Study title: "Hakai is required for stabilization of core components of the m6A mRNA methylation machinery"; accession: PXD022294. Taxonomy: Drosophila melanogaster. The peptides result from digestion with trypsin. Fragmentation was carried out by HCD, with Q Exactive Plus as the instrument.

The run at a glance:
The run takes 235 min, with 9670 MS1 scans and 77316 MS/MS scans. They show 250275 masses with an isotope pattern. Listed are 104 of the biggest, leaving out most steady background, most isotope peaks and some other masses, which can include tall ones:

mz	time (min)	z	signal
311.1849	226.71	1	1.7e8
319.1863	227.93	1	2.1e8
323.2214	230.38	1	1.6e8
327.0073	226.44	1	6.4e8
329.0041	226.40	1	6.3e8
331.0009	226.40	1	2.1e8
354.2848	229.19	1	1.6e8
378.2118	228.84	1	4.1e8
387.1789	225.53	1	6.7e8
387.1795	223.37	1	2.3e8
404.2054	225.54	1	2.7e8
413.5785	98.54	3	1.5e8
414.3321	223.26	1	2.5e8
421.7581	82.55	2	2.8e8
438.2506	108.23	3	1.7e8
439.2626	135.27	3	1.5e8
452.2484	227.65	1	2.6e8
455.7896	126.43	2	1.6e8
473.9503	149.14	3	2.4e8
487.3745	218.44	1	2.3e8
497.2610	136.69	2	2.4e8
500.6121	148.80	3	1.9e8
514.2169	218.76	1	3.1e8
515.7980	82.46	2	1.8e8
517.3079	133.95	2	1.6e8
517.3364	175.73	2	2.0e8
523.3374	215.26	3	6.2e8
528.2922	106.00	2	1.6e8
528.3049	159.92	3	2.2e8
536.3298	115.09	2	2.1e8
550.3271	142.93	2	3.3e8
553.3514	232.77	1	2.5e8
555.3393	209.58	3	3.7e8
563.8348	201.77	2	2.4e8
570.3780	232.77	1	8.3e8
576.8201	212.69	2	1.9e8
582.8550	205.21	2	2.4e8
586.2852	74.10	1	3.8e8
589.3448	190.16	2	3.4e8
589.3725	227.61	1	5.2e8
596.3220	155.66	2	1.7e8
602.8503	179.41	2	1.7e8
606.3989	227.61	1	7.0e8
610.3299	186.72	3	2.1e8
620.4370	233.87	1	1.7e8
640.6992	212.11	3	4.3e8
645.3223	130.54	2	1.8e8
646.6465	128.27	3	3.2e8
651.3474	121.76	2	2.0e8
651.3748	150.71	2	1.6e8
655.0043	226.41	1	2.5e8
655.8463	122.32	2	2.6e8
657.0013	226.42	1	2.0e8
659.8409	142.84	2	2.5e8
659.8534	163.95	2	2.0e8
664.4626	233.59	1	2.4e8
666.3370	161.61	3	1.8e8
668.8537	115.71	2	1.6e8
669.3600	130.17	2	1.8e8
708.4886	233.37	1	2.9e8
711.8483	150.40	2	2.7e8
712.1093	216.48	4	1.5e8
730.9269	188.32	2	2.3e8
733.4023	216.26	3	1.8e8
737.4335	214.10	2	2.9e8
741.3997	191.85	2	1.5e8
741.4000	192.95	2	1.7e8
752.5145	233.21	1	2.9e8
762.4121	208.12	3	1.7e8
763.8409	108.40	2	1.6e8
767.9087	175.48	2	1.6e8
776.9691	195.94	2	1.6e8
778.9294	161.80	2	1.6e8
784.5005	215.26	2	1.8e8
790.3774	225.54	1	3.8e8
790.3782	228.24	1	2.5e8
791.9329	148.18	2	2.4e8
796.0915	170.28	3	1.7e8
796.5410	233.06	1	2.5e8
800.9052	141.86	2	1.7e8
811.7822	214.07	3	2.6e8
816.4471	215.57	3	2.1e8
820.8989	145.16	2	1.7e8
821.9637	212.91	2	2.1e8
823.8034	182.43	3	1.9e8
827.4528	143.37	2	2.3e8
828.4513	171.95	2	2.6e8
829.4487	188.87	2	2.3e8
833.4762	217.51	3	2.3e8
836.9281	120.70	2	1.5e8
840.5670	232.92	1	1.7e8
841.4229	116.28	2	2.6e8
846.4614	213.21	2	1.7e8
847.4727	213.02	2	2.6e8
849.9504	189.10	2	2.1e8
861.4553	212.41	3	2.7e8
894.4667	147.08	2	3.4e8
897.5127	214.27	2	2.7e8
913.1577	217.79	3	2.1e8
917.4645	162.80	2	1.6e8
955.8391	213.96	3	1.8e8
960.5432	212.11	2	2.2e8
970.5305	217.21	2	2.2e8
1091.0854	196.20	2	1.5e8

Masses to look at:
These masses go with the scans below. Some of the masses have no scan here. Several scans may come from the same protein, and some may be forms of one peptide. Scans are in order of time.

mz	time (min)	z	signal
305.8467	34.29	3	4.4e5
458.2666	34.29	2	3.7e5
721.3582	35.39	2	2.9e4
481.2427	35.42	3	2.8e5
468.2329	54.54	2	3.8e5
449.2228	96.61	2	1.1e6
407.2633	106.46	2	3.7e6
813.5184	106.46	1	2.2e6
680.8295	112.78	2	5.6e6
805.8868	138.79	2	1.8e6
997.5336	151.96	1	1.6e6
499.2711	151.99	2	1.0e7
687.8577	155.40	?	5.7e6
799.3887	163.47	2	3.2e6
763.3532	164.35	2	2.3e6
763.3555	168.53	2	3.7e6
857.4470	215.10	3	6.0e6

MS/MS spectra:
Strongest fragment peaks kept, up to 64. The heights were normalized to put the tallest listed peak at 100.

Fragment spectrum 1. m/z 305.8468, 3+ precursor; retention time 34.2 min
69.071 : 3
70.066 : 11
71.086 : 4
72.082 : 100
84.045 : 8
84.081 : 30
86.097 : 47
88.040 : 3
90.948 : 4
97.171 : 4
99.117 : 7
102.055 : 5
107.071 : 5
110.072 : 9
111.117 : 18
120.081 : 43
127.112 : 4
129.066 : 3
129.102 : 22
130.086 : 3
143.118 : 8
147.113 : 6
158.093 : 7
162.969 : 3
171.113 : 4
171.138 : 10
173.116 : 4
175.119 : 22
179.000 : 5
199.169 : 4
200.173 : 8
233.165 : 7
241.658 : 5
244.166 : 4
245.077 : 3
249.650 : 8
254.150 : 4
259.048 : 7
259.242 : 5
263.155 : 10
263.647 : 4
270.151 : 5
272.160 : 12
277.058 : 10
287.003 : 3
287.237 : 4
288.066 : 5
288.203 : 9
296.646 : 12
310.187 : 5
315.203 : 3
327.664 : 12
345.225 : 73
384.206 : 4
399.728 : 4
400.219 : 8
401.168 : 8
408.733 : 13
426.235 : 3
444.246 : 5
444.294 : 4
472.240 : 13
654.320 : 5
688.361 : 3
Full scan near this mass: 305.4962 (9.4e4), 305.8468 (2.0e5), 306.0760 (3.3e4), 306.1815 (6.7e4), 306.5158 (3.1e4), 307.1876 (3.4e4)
Top candidate: VKDEVGIR (99%)
Source protein: DNA replication licensing factor Mcm6 (Mcm6, Q9V461)
Identified fragments: V immonium = 72.082 | E-H2O immonium = 84.045 | K-NH3 immonium = 84.081 | L/I immonium = 86.097 | D immonium = 88.040 | E immonium = 102.055 | internal GI-CO = 143.118 | y1-NH3 = 158.093 | internal GI = 171.113 | y3^2+ = 173.116 | y1 = 175.119 | internal DE = 245.077 | y2 = 288.203 | a3 = 315.203 | y3 = 345.225 | y7-H2O^2+ = 399.728 | y7-NH3^2+ = 400.219 | internal DEVG = 401.168 | y7^2+ = 408.733 | a4 = 444.246 | y4 = 444.294 | b4 = 472.240 | y6 = 688.361

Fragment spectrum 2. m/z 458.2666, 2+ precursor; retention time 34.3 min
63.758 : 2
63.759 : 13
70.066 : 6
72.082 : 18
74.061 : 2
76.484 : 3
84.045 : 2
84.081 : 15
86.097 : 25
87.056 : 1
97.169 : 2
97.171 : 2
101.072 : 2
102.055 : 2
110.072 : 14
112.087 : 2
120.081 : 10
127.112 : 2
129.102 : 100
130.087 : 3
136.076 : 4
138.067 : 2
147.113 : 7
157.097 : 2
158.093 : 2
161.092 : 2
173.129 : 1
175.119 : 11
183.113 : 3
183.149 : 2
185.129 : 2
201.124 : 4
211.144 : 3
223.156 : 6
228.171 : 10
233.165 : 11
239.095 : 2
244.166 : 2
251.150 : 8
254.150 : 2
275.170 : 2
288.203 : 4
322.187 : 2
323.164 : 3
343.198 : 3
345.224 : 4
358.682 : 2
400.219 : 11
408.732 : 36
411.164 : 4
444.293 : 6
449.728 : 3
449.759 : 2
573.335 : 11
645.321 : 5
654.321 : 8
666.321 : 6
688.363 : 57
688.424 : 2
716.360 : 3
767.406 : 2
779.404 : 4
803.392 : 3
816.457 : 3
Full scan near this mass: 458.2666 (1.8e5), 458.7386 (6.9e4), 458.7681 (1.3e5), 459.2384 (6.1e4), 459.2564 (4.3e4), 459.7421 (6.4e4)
Same neutral mass as scan 1, at another charge and at about the same time. The peaks in common include that scan's y1, y2, y3, y4, y6 and y7^2+.
Top candidate: VKDEVGIR (99%)
Source protein: DNA replication licensing factor Mcm6 (Mcm6, Q9V461)
Identified fragments: V immonium = 72.082 | E-H2O immonium = 84.045 | K-NH3 immonium = 84.081 | L/I immonium = 86.097 | E immonium = 102.055 | R-NH3 immonium = 112.087 | internal VG-CO = 129.102 | internal VG = 157.097 | y1-NH3 = 158.093 | y1 = 175.119 | b2-NH3 = 211.144 | b2 = 228.171 | y2 = 288.203 | b3 = 343.198 | y3 = 345.224 | y7-NH3^2+ = 400.219 | y7^2+ = 408.732 | y4 = 444.293 | y5 = 573.335 | y6 = 688.363 | y7 = 816.457

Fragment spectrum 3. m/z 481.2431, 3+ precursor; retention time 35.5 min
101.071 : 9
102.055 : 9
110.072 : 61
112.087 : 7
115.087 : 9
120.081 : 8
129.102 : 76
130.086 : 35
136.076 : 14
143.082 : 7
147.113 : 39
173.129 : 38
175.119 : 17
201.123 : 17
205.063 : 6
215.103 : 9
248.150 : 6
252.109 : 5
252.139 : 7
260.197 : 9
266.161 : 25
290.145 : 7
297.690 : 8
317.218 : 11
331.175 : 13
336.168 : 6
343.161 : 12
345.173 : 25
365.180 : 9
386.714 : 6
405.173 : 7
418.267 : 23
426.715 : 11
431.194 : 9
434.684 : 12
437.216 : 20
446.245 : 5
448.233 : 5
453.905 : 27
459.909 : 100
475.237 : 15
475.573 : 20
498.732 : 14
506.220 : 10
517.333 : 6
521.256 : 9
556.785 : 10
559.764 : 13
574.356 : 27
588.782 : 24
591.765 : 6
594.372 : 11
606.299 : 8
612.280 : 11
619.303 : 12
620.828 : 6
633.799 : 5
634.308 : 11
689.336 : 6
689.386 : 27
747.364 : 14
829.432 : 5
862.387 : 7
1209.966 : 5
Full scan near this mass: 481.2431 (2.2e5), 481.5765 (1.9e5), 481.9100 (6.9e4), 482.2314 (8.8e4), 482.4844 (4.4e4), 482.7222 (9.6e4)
Top candidate: HKPGEGM[+15.9949]DGVTGLK (99%)
Source protein: DNA replication licensing factor Mcm6 (Mcm6, Q9V461)
Identified fragments: E immonium = 102.055 | H immonium = 110.072 | y1-H2O = 129.102 | y1-NH3 = 130.086 | y1 = 147.113 | y4-NH3^2+ = 201.123 | b2-H2O = 248.150 | y2 = 260.197 | b2 = 266.161 | y3 = 317.218 | y4 = 418.267 | b8^2+ = 434.684 | parent-CH4SO^3+ = 459.909 | parent-H2O^3+ = 475.237 | parent-H2O^3+ iso1 = 475.573 | y5 = 517.333 | y12-CH4SO^2+ = 556.785 | y6 = 574.356 | y12^2+ = 588.782 | b12^2+ = 591.765 | b6 = 606.299 | b7-CH4SO = 689.336 | y7 = 689.386

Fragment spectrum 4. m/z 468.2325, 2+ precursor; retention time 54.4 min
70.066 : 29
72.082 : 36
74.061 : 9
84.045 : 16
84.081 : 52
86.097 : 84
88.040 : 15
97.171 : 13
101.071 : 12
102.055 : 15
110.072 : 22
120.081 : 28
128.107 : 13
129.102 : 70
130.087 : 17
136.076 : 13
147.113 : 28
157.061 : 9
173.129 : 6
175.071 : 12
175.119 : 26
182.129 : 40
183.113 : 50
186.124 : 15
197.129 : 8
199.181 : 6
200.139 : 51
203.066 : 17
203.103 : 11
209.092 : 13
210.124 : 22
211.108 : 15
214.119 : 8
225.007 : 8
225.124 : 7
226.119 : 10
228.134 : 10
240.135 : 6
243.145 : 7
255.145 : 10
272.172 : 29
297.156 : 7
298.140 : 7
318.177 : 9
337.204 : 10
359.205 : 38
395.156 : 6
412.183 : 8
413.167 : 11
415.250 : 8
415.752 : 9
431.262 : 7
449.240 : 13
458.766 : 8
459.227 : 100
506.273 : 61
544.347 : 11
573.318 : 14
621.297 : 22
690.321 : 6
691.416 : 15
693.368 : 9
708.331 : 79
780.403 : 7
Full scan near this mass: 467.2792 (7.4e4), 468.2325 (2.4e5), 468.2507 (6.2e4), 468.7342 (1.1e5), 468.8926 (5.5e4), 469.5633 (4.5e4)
Top candidate: QVSDFSPR (99%)
Source protein: DNA replication licensing factor Mcm6 (Mcm6, Q9V461)
Identified fragments: P immonium = 70.066 | V immonium = 72.082 | Q-NH3 immonium = 84.045 | D immonium = 88.040 | a1 = 101.071 | F immonium = 120.081 | internal SD-CO = 175.071 | y1 = 175.119 | a2 = 200.139 | internal SD = 203.066 | b2-H2O = 210.124 | b2-NH3 = 211.108 | b2 = 228.134 | y2-NH3 = 255.145 | y2 = 272.172 | b3-H2O = 297.156 | b3-NH3 = 298.140 | y3 = 359.205 | b4-H2O = 412.183 | b4-NH3 = 413.167 | parent-H2O^2+ = 459.227 | y4 = 506.273 | y5 = 621.297 | y6-H2O = 690.321 | y6 = 708.331

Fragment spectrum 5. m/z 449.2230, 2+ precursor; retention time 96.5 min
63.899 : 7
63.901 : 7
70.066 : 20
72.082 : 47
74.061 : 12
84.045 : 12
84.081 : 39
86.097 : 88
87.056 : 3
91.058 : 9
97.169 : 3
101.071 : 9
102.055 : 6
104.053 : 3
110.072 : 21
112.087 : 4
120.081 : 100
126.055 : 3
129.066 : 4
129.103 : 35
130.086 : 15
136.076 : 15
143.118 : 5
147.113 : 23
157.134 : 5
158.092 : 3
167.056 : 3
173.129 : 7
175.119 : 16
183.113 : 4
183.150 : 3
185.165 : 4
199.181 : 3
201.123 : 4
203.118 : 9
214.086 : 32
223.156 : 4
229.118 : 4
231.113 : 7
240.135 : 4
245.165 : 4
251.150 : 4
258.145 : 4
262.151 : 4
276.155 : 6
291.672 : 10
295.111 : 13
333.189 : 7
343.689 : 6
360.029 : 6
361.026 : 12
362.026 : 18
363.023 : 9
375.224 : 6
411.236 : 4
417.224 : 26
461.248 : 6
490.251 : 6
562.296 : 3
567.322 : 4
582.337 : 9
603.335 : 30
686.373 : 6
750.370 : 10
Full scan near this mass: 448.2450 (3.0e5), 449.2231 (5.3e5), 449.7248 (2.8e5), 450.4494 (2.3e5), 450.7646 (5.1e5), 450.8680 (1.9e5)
Top candidate: FM[+15.9949]LDVEK (99%)
Source protein: DNA replication licensing factor Mcm6 (Mcm6, Q9V461)
Identified fragments: V immonium = 72.082 | E-H2O immonium = 84.045 | K-NH3 immonium = 84.081 | L/I immonium = 86.097 | E immonium = 102.055 | M immonium = 104.053 | F immonium = 120.081 | y1-H2O = 129.103 | y1-NH3 = 130.086 | y1 = 147.113 | internal LD-CO = 201.123 | internal LD = 229.118 | b2-CH4SO = 231.113 | y2-H2O = 258.145 | y2 = 276.155 | b2 = 295.111 | y3 = 375.224 | parent-CH4SO^2+ = 417.224 | y4 = 490.251 | y5 = 603.335 | y6-CH4SO = 686.373 | y6 = 750.370

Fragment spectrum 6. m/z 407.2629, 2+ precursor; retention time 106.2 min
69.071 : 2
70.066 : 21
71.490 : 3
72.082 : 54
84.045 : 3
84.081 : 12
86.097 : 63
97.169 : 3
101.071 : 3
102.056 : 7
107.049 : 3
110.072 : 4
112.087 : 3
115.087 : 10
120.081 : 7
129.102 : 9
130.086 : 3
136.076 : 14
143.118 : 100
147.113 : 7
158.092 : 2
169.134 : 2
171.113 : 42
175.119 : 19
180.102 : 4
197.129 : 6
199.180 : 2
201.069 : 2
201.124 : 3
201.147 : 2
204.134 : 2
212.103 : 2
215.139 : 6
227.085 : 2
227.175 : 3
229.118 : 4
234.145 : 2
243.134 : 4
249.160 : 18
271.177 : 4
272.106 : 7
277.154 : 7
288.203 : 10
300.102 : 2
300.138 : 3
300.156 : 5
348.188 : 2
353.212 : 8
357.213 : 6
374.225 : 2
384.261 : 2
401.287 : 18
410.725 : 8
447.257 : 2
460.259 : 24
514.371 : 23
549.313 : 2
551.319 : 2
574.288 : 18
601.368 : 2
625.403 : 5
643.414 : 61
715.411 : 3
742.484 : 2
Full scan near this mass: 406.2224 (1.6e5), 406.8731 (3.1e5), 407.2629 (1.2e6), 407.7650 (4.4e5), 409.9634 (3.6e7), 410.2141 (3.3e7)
Top candidate: AVEIILR (99%)
Source protein: DNA replication licensing factor Mcm6 (Mcm6, Q9V461)
Identified fragments: V immonium = 72.082 | E-H2O immonium = 84.045 | L/I immonium = 86.097 | E immonium = 102.056 | R-NH3 immonium = 112.087 | a2 = 143.118 | y1-NH3 = 158.092 | b2 = 171.113 | y1 = 175.119 | internal II-CO = 199.180 | internal VE-CO = 201.124 | internal EI-CO = 215.139 | internal II = 227.175 | internal VE = 229.118 | internal EI = 243.134 | y2-NH3 = 271.177 | y2 = 288.203 | b3 = 300.156 | y3-NH3 = 384.261 | y3 = 401.287 | y4 = 514.371 | y5-H2O = 625.403 | y5 = 643.414 | y6 = 742.484

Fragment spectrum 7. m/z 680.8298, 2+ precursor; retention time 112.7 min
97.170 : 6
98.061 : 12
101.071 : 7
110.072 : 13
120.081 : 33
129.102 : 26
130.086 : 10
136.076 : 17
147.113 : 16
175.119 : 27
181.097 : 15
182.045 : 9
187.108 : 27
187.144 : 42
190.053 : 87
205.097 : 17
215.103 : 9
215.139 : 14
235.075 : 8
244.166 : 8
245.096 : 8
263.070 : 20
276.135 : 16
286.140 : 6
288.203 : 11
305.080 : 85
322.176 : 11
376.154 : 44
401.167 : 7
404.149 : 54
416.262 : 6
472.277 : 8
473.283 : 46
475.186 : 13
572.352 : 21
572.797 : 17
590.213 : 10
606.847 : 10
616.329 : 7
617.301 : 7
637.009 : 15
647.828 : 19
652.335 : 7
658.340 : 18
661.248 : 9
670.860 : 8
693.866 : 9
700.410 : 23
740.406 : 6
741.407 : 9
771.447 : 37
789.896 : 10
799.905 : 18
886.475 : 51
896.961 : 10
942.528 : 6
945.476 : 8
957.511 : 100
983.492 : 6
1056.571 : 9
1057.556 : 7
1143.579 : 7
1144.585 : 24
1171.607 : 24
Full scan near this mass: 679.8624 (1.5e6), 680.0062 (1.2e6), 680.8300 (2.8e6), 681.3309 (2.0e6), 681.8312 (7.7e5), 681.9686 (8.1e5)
Top candidate: [+42.0106]-M[+15.9949]DVADAQVGQLR (99%)
Source protein: DNA replication licensing factor Mcm6 (Mcm6, Q9V461)
Identified fragments: Q immonium = 101.071 | y1 = 175.119 | internal DV-CO = 187.108 | b1 = 190.053 | internal DV = 215.103 | internal DVA = 286.140 | y2 = 288.203 | b2 = 305.080 | a3 = 376.154 | internal DVAD = 401.167 | b3 = 404.149 | y3 = 416.262 | y4 = 473.283 | b4 = 475.186 | y5 = 572.352 | b5 = 590.213 | b6 = 661.248 | y6 = 700.410 | y7 = 771.447 | y8 = 886.475 | y9 = 957.511 | y10 = 1056.571 | y11 = 1171.607

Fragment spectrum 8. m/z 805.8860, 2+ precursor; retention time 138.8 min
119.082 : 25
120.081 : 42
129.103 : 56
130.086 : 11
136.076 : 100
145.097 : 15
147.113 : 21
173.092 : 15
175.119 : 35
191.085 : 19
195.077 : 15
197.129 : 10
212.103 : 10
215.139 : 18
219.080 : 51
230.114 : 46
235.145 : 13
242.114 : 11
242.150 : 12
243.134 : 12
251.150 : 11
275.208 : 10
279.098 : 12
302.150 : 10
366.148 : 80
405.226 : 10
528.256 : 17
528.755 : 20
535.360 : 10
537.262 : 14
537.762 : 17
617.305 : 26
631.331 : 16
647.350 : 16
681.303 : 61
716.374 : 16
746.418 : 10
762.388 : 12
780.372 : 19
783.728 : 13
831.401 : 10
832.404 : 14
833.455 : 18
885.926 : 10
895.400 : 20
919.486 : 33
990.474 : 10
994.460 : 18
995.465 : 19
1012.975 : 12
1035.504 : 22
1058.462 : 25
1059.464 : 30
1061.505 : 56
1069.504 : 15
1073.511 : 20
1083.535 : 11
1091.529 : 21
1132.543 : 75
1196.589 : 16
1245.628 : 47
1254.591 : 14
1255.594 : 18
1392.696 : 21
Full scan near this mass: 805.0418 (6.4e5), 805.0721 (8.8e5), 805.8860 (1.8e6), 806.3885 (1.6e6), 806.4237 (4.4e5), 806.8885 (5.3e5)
Top candidate: M[+15.9949]AFLAC[+125.0477]SVQATTAR (99%)
Source protein: DNA replication licensing factor Mcm6 (Mcm6, Q9V461)
Identified fragments: F immonium = 120.081 | y1 = 175.119 | a2 = 191.085 | b2 = 219.080 | b3-CH4SO = 302.150 | b3 = 366.148 | y6 = 647.350 | y7 = 746.418 | y8 = 833.455 | y9 = 1061.505 | y10 = 1132.543 | y11 = 1245.628 | y12 = 1392.696

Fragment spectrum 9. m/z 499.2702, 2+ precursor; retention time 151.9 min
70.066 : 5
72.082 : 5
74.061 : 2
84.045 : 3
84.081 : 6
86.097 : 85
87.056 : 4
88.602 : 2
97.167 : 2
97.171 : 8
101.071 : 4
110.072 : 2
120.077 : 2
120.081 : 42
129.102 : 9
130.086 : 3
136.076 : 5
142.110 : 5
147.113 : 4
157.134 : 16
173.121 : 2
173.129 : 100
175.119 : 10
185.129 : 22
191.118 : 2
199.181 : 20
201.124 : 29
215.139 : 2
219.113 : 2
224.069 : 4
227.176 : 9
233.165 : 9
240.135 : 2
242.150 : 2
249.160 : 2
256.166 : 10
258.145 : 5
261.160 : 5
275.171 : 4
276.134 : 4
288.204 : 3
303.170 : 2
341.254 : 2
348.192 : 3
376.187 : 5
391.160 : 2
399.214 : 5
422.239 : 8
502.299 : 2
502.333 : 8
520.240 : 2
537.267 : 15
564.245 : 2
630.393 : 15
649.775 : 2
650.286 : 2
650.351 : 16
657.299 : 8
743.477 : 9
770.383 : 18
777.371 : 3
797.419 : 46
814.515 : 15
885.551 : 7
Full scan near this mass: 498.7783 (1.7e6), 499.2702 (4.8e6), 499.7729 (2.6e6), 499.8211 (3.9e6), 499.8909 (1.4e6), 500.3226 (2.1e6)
Top candidate: SLFLDFQK (99%)
Source protein: DNA replication licensing factor Mcm6 (Mcm6, Q9V461)
Identified fragments: Q-NH3 immonium = 84.045 | K-NH3 immonium = 84.081 | L/I immonium = 86.097 | Q immonium = 101.071 | F immonium = 120.081 | y1-H2O = 129.102 | y1-NH3 = 130.086 | y1 = 147.113 | a2 = 173.129 | b2 = 201.124 | internal LF-CO = 233.165 | y2-NH3 = 258.145 | internal LF = 261.160 | y2 = 275.171 | internal FQ = 276.134 | b3 = 348.192 | internal FLD = 376.187 | internal DFQ = 391.160 | y6^2+ = 399.214 | y3 = 422.239 | y4-NH3 = 520.240 | y4 = 537.267 | y5 = 650.351 | y6 = 797.419
Probable co-eluting peptide: LAALQTLLR [z=2] - y1 = 175.119 | b2 = 185.129 | b3 = 256.166 | y2 = 288.204 | y4 = 502.333 | y5 = 630.393 | y6 = 743.477 | y7 = 814.515 | y8 = 885.551

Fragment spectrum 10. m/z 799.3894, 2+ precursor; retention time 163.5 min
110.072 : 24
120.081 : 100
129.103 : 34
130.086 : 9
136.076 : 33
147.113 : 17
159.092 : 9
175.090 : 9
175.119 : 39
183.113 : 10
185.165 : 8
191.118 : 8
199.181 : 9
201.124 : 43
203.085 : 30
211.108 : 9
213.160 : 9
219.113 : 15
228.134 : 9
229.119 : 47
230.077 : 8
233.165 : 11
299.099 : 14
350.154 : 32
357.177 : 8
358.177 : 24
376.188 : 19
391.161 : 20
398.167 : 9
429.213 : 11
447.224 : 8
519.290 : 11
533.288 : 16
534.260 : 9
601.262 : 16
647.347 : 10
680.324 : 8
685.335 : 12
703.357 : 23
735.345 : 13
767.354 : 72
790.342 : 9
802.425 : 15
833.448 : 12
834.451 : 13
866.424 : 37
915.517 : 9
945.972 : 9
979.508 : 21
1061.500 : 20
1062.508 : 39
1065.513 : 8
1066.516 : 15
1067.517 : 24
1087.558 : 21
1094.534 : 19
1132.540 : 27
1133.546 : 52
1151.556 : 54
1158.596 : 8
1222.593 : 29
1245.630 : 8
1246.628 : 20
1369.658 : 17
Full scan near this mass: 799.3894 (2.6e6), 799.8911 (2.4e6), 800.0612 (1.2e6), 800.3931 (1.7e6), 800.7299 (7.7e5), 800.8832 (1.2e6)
Top candidate: MAFLAC[+125.0477]SVQATTAR picked at isotope +3 (90%)
Source protein: DNA replication licensing factor Mcm6 (Mcm6, Q9V461)
Identified fragments: F immonium = 120.081 | a2 = 175.090 | y1 = 175.119 | b2 = 203.085 | b3 = 350.154 | y5 = 519.290 | y6 = 647.347 | y8 = 833.448 | y8 iso1 = 834.451 | y9 = 1061.500 | y9 iso1 = 1062.508 | y10 = 1132.540 | y10 iso1 = 1133.546 | y11 = 1245.630 | y11 iso1 = 1246.628

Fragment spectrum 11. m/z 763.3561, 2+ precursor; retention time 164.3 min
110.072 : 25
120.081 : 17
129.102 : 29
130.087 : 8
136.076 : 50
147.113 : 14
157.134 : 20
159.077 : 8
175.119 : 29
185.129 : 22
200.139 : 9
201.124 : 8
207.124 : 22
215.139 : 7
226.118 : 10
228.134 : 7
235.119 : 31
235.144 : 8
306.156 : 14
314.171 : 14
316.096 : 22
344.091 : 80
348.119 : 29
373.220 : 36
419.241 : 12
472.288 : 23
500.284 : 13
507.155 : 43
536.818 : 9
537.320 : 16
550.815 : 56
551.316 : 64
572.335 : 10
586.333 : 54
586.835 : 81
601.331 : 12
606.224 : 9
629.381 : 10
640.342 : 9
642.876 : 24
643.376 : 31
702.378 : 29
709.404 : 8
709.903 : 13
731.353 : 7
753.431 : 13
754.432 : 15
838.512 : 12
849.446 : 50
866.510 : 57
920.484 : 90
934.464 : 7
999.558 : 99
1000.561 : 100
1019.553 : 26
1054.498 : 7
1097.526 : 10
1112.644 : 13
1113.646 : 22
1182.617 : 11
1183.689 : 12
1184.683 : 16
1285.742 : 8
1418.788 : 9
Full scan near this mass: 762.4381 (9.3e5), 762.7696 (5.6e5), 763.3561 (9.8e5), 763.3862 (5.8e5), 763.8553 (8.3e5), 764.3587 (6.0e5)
Top candidate: DC[+125.0477]YVAFTEVPTR (99%)
Source protein: DNA replication licensing factor Mcm6 (Mcm6, Q9V461)
Identified fragments: F immonium = 120.081 | Y immonium = 136.076 | y1 = 175.119 | a2 = 316.096 | b2 = 344.091 | y3 = 373.220 | y4 = 472.288 | b3 = 507.155 | y5 = 601.331 | b4 = 606.224 | y6 = 702.378 | y7 = 849.446 | y8 = 920.484 | y9 = 1019.553 | y10 = 1182.617
Probable co-eluting peptide: RSPELGLLPHALPQVVQSSVR [z=3] - b6 = 640.342 | b7 = 753.431 | b8 = 866.510 | y9 = 999.558 | y10 = 1112.644

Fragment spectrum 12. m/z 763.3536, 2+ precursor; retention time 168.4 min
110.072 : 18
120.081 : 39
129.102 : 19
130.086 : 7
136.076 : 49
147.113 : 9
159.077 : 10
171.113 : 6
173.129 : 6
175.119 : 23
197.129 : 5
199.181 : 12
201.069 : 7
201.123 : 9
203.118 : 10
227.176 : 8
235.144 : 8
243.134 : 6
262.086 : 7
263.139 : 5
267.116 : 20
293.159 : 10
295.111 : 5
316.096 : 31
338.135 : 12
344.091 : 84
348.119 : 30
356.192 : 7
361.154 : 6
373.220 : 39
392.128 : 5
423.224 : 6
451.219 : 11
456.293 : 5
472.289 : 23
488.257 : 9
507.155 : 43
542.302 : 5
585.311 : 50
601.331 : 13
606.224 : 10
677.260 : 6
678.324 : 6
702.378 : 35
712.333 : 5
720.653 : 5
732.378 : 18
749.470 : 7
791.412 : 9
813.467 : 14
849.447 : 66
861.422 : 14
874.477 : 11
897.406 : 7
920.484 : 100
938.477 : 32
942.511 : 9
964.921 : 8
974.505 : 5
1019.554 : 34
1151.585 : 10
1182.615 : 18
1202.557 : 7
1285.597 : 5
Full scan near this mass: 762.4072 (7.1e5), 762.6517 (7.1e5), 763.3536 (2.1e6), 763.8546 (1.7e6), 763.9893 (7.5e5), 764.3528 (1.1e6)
Same precursor as scan 11, but 4 min later. Shared peaks include scan 11's y3, y4, y5, y6, y7, y8, y9 and y10.
Top candidate: DC[+125.0477]YVAFTEVPTR (99%)
Source protein: DNA replication licensing factor Mcm6 (Mcm6, Q9V461)
Identified fragments: F immonium = 120.081 | Y immonium = 136.076 | internal VA = 171.113 | y1 = 175.119 | internal VP = 197.129 | internal YV-CO = 235.144 | internal YV = 263.139 | a2 = 316.096 | b2 = 344.091 | y3-NH3 = 356.192 | y3 = 373.220 | internal C[+125.0477]Y = 392.128 | y4 = 472.289 | b3 = 507.155 | y5 = 601.331 | b4 = 606.224 | b5 = 677.260 | y6 = 702.378 | y7 = 849.447 | y8 = 920.484 | y9 = 1019.554 | y10 = 1182.615
Probable co-eluting peptide: M[+15.9949]FDDQFHM[+15.9949]C[+125.0477]LEFPAQNR [z=3] - b2 = 295.111 | y4 = 488.257 | y5 = 585.311 | y6 = 732.378 | y7 = 861.422 | y8 = 974.505 | y9 = 1202.557

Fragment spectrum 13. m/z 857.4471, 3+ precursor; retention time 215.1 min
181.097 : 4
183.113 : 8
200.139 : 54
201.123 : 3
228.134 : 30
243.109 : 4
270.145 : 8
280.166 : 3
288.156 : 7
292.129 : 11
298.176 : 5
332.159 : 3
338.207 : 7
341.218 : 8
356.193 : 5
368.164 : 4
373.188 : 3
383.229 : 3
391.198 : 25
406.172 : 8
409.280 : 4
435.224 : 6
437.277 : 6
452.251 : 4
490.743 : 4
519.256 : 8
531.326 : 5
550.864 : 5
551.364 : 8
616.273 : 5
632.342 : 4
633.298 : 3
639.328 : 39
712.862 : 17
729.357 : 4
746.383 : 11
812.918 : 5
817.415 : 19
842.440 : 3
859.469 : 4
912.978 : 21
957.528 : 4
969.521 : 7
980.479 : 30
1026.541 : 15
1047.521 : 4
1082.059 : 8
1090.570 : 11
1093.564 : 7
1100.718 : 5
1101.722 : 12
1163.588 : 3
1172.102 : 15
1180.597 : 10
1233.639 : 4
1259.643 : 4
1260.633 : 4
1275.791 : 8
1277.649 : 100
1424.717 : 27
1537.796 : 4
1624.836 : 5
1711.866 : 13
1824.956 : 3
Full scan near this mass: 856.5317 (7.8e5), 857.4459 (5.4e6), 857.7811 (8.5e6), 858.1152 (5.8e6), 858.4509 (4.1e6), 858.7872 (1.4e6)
Top candidate: NLYQNLISSLFPSIYGNDEVKR (99%)
Source protein: DNA replication licensing factor Mcm6 (Mcm6, Q9V461)
Identified fragments: internal IS-H2O = 183.113 | a2 = 200.139 | internal IS = 201.123 | b2 = 228.134 | internal QN = 243.109 | internal ISS-H2O = 270.145 | internal PSI-H2O = 280.166 | internal ISS = 288.156 | internal YQ = 292.129 | internal PSI = 298.176 | internal FPS = 332.159 | internal NLI = 341.218 | internal QNL = 356.193 | b3-H2O = 373.188 | b3 = 391.198 | internal YQN = 406.172 | internal SSLF = 435.224 | y8^2+ = 490.743 | b4 = 519.256 | y4 = 531.326 | b5-NH3 = 616.273 | b5 = 633.298 | y11^2+ = 639.328 | y12^2+ = 712.862 | b6-NH3 = 729.357 | b6 = 746.383 | y14^2+ = 812.918 | y7 = 817.415 | b7-NH3 = 842.440 | b7 = 859.469 | y16^2+ = 912.978 | y17^2+ = 969.521 | y8 = 980.479 | y18^2+ = 1026.541 | y19-NH3^2+ = 1082.059 | y19^2+ = 1090.570 | y9 = 1093.564 | y20^2+ = 1172.102 | y10 = 1180.597 | y11-H2O = 1259.643 | y11-NH3 = 1260.633 | y11 = 1277.649 | y12 = 1424.717 | y13 = 1537.796 | y14 = 1624.836 | y15 = 1711.866 | y16 = 1824.956

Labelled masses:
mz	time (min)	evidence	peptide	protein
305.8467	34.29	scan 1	VKDEVGIR	Mcm6
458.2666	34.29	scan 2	VKDEVGIR	Mcm6
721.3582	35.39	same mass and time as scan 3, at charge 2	HKPGEGM[+15.9949]DGVTGLK	Mcm6
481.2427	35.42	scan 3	HKPGEGM[+15.9949]DGVTGLK	Mcm6
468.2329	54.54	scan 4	QVSDFSPR	Mcm6
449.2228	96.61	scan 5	FM[+15.9949]LDVEK	Mcm6
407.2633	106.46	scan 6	AVEIILR	Mcm6
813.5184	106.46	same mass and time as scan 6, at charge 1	AVEIILR	Mcm6
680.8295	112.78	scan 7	[+42.0106]-M[+15.9949]DVADAQVGQLR	Mcm6
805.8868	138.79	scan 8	M[+15.9949]AFLAC[+125.0477]SVQATTAR	Mcm6
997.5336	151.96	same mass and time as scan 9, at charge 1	SLFLDFQK	Mcm6
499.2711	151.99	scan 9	SLFLDFQK	Mcm6
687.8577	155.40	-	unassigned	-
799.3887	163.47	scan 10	MAFLAC[+125.0477]SVQATTAR picked at isotope +3	Mcm6
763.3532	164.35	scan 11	DC[+125.0477]YVAFTEVPTR	Mcm6
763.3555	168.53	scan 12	DC[+125.0477]YVAFTEVPTR	Mcm6
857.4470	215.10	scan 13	NLYQNLISSLFPSIYGNDEVKR	Mcm6

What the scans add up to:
- Scans 1, 2, 3, 4, 5, 6, 7, 8, 9, 10, 11, 12 and 13: 10 peptides of DNA replication licensing factor Mcm6 (Mcm6, Q9V461). These scans cover residues 1-20, 103-114, 185-199, 217-223, 264-277, 288-301, 337-358 and 400-407 of its 817 residues.